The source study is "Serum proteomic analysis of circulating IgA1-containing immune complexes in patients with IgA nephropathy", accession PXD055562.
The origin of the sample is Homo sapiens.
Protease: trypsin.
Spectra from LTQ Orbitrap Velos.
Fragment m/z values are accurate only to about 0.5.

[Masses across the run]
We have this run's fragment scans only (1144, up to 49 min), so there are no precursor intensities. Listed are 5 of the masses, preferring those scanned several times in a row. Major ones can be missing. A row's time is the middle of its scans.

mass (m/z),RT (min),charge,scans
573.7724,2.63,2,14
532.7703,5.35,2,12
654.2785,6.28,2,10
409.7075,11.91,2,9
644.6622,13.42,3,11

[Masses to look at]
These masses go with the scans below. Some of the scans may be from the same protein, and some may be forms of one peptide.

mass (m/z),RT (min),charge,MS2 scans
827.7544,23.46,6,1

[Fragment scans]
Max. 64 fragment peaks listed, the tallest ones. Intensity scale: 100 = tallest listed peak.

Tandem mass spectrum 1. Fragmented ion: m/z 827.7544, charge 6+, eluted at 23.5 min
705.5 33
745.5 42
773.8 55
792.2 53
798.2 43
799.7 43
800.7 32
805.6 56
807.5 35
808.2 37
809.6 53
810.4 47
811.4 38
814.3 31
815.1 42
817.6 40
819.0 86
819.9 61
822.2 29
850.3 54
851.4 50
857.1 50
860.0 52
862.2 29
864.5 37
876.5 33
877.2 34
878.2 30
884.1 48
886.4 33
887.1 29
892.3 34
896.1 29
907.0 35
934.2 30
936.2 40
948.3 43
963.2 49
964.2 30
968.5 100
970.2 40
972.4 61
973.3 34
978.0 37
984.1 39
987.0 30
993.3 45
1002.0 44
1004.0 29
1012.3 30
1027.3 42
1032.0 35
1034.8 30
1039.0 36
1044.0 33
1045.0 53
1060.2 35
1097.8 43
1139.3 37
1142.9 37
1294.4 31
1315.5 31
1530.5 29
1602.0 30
Assignment: not identified

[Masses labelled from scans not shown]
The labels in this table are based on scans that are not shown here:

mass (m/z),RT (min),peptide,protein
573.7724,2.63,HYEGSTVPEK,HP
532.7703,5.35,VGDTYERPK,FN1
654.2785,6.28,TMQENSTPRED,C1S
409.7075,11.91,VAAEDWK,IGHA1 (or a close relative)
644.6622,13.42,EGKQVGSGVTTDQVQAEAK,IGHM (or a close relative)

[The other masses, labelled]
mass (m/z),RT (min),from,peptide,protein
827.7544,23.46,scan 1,unknown,-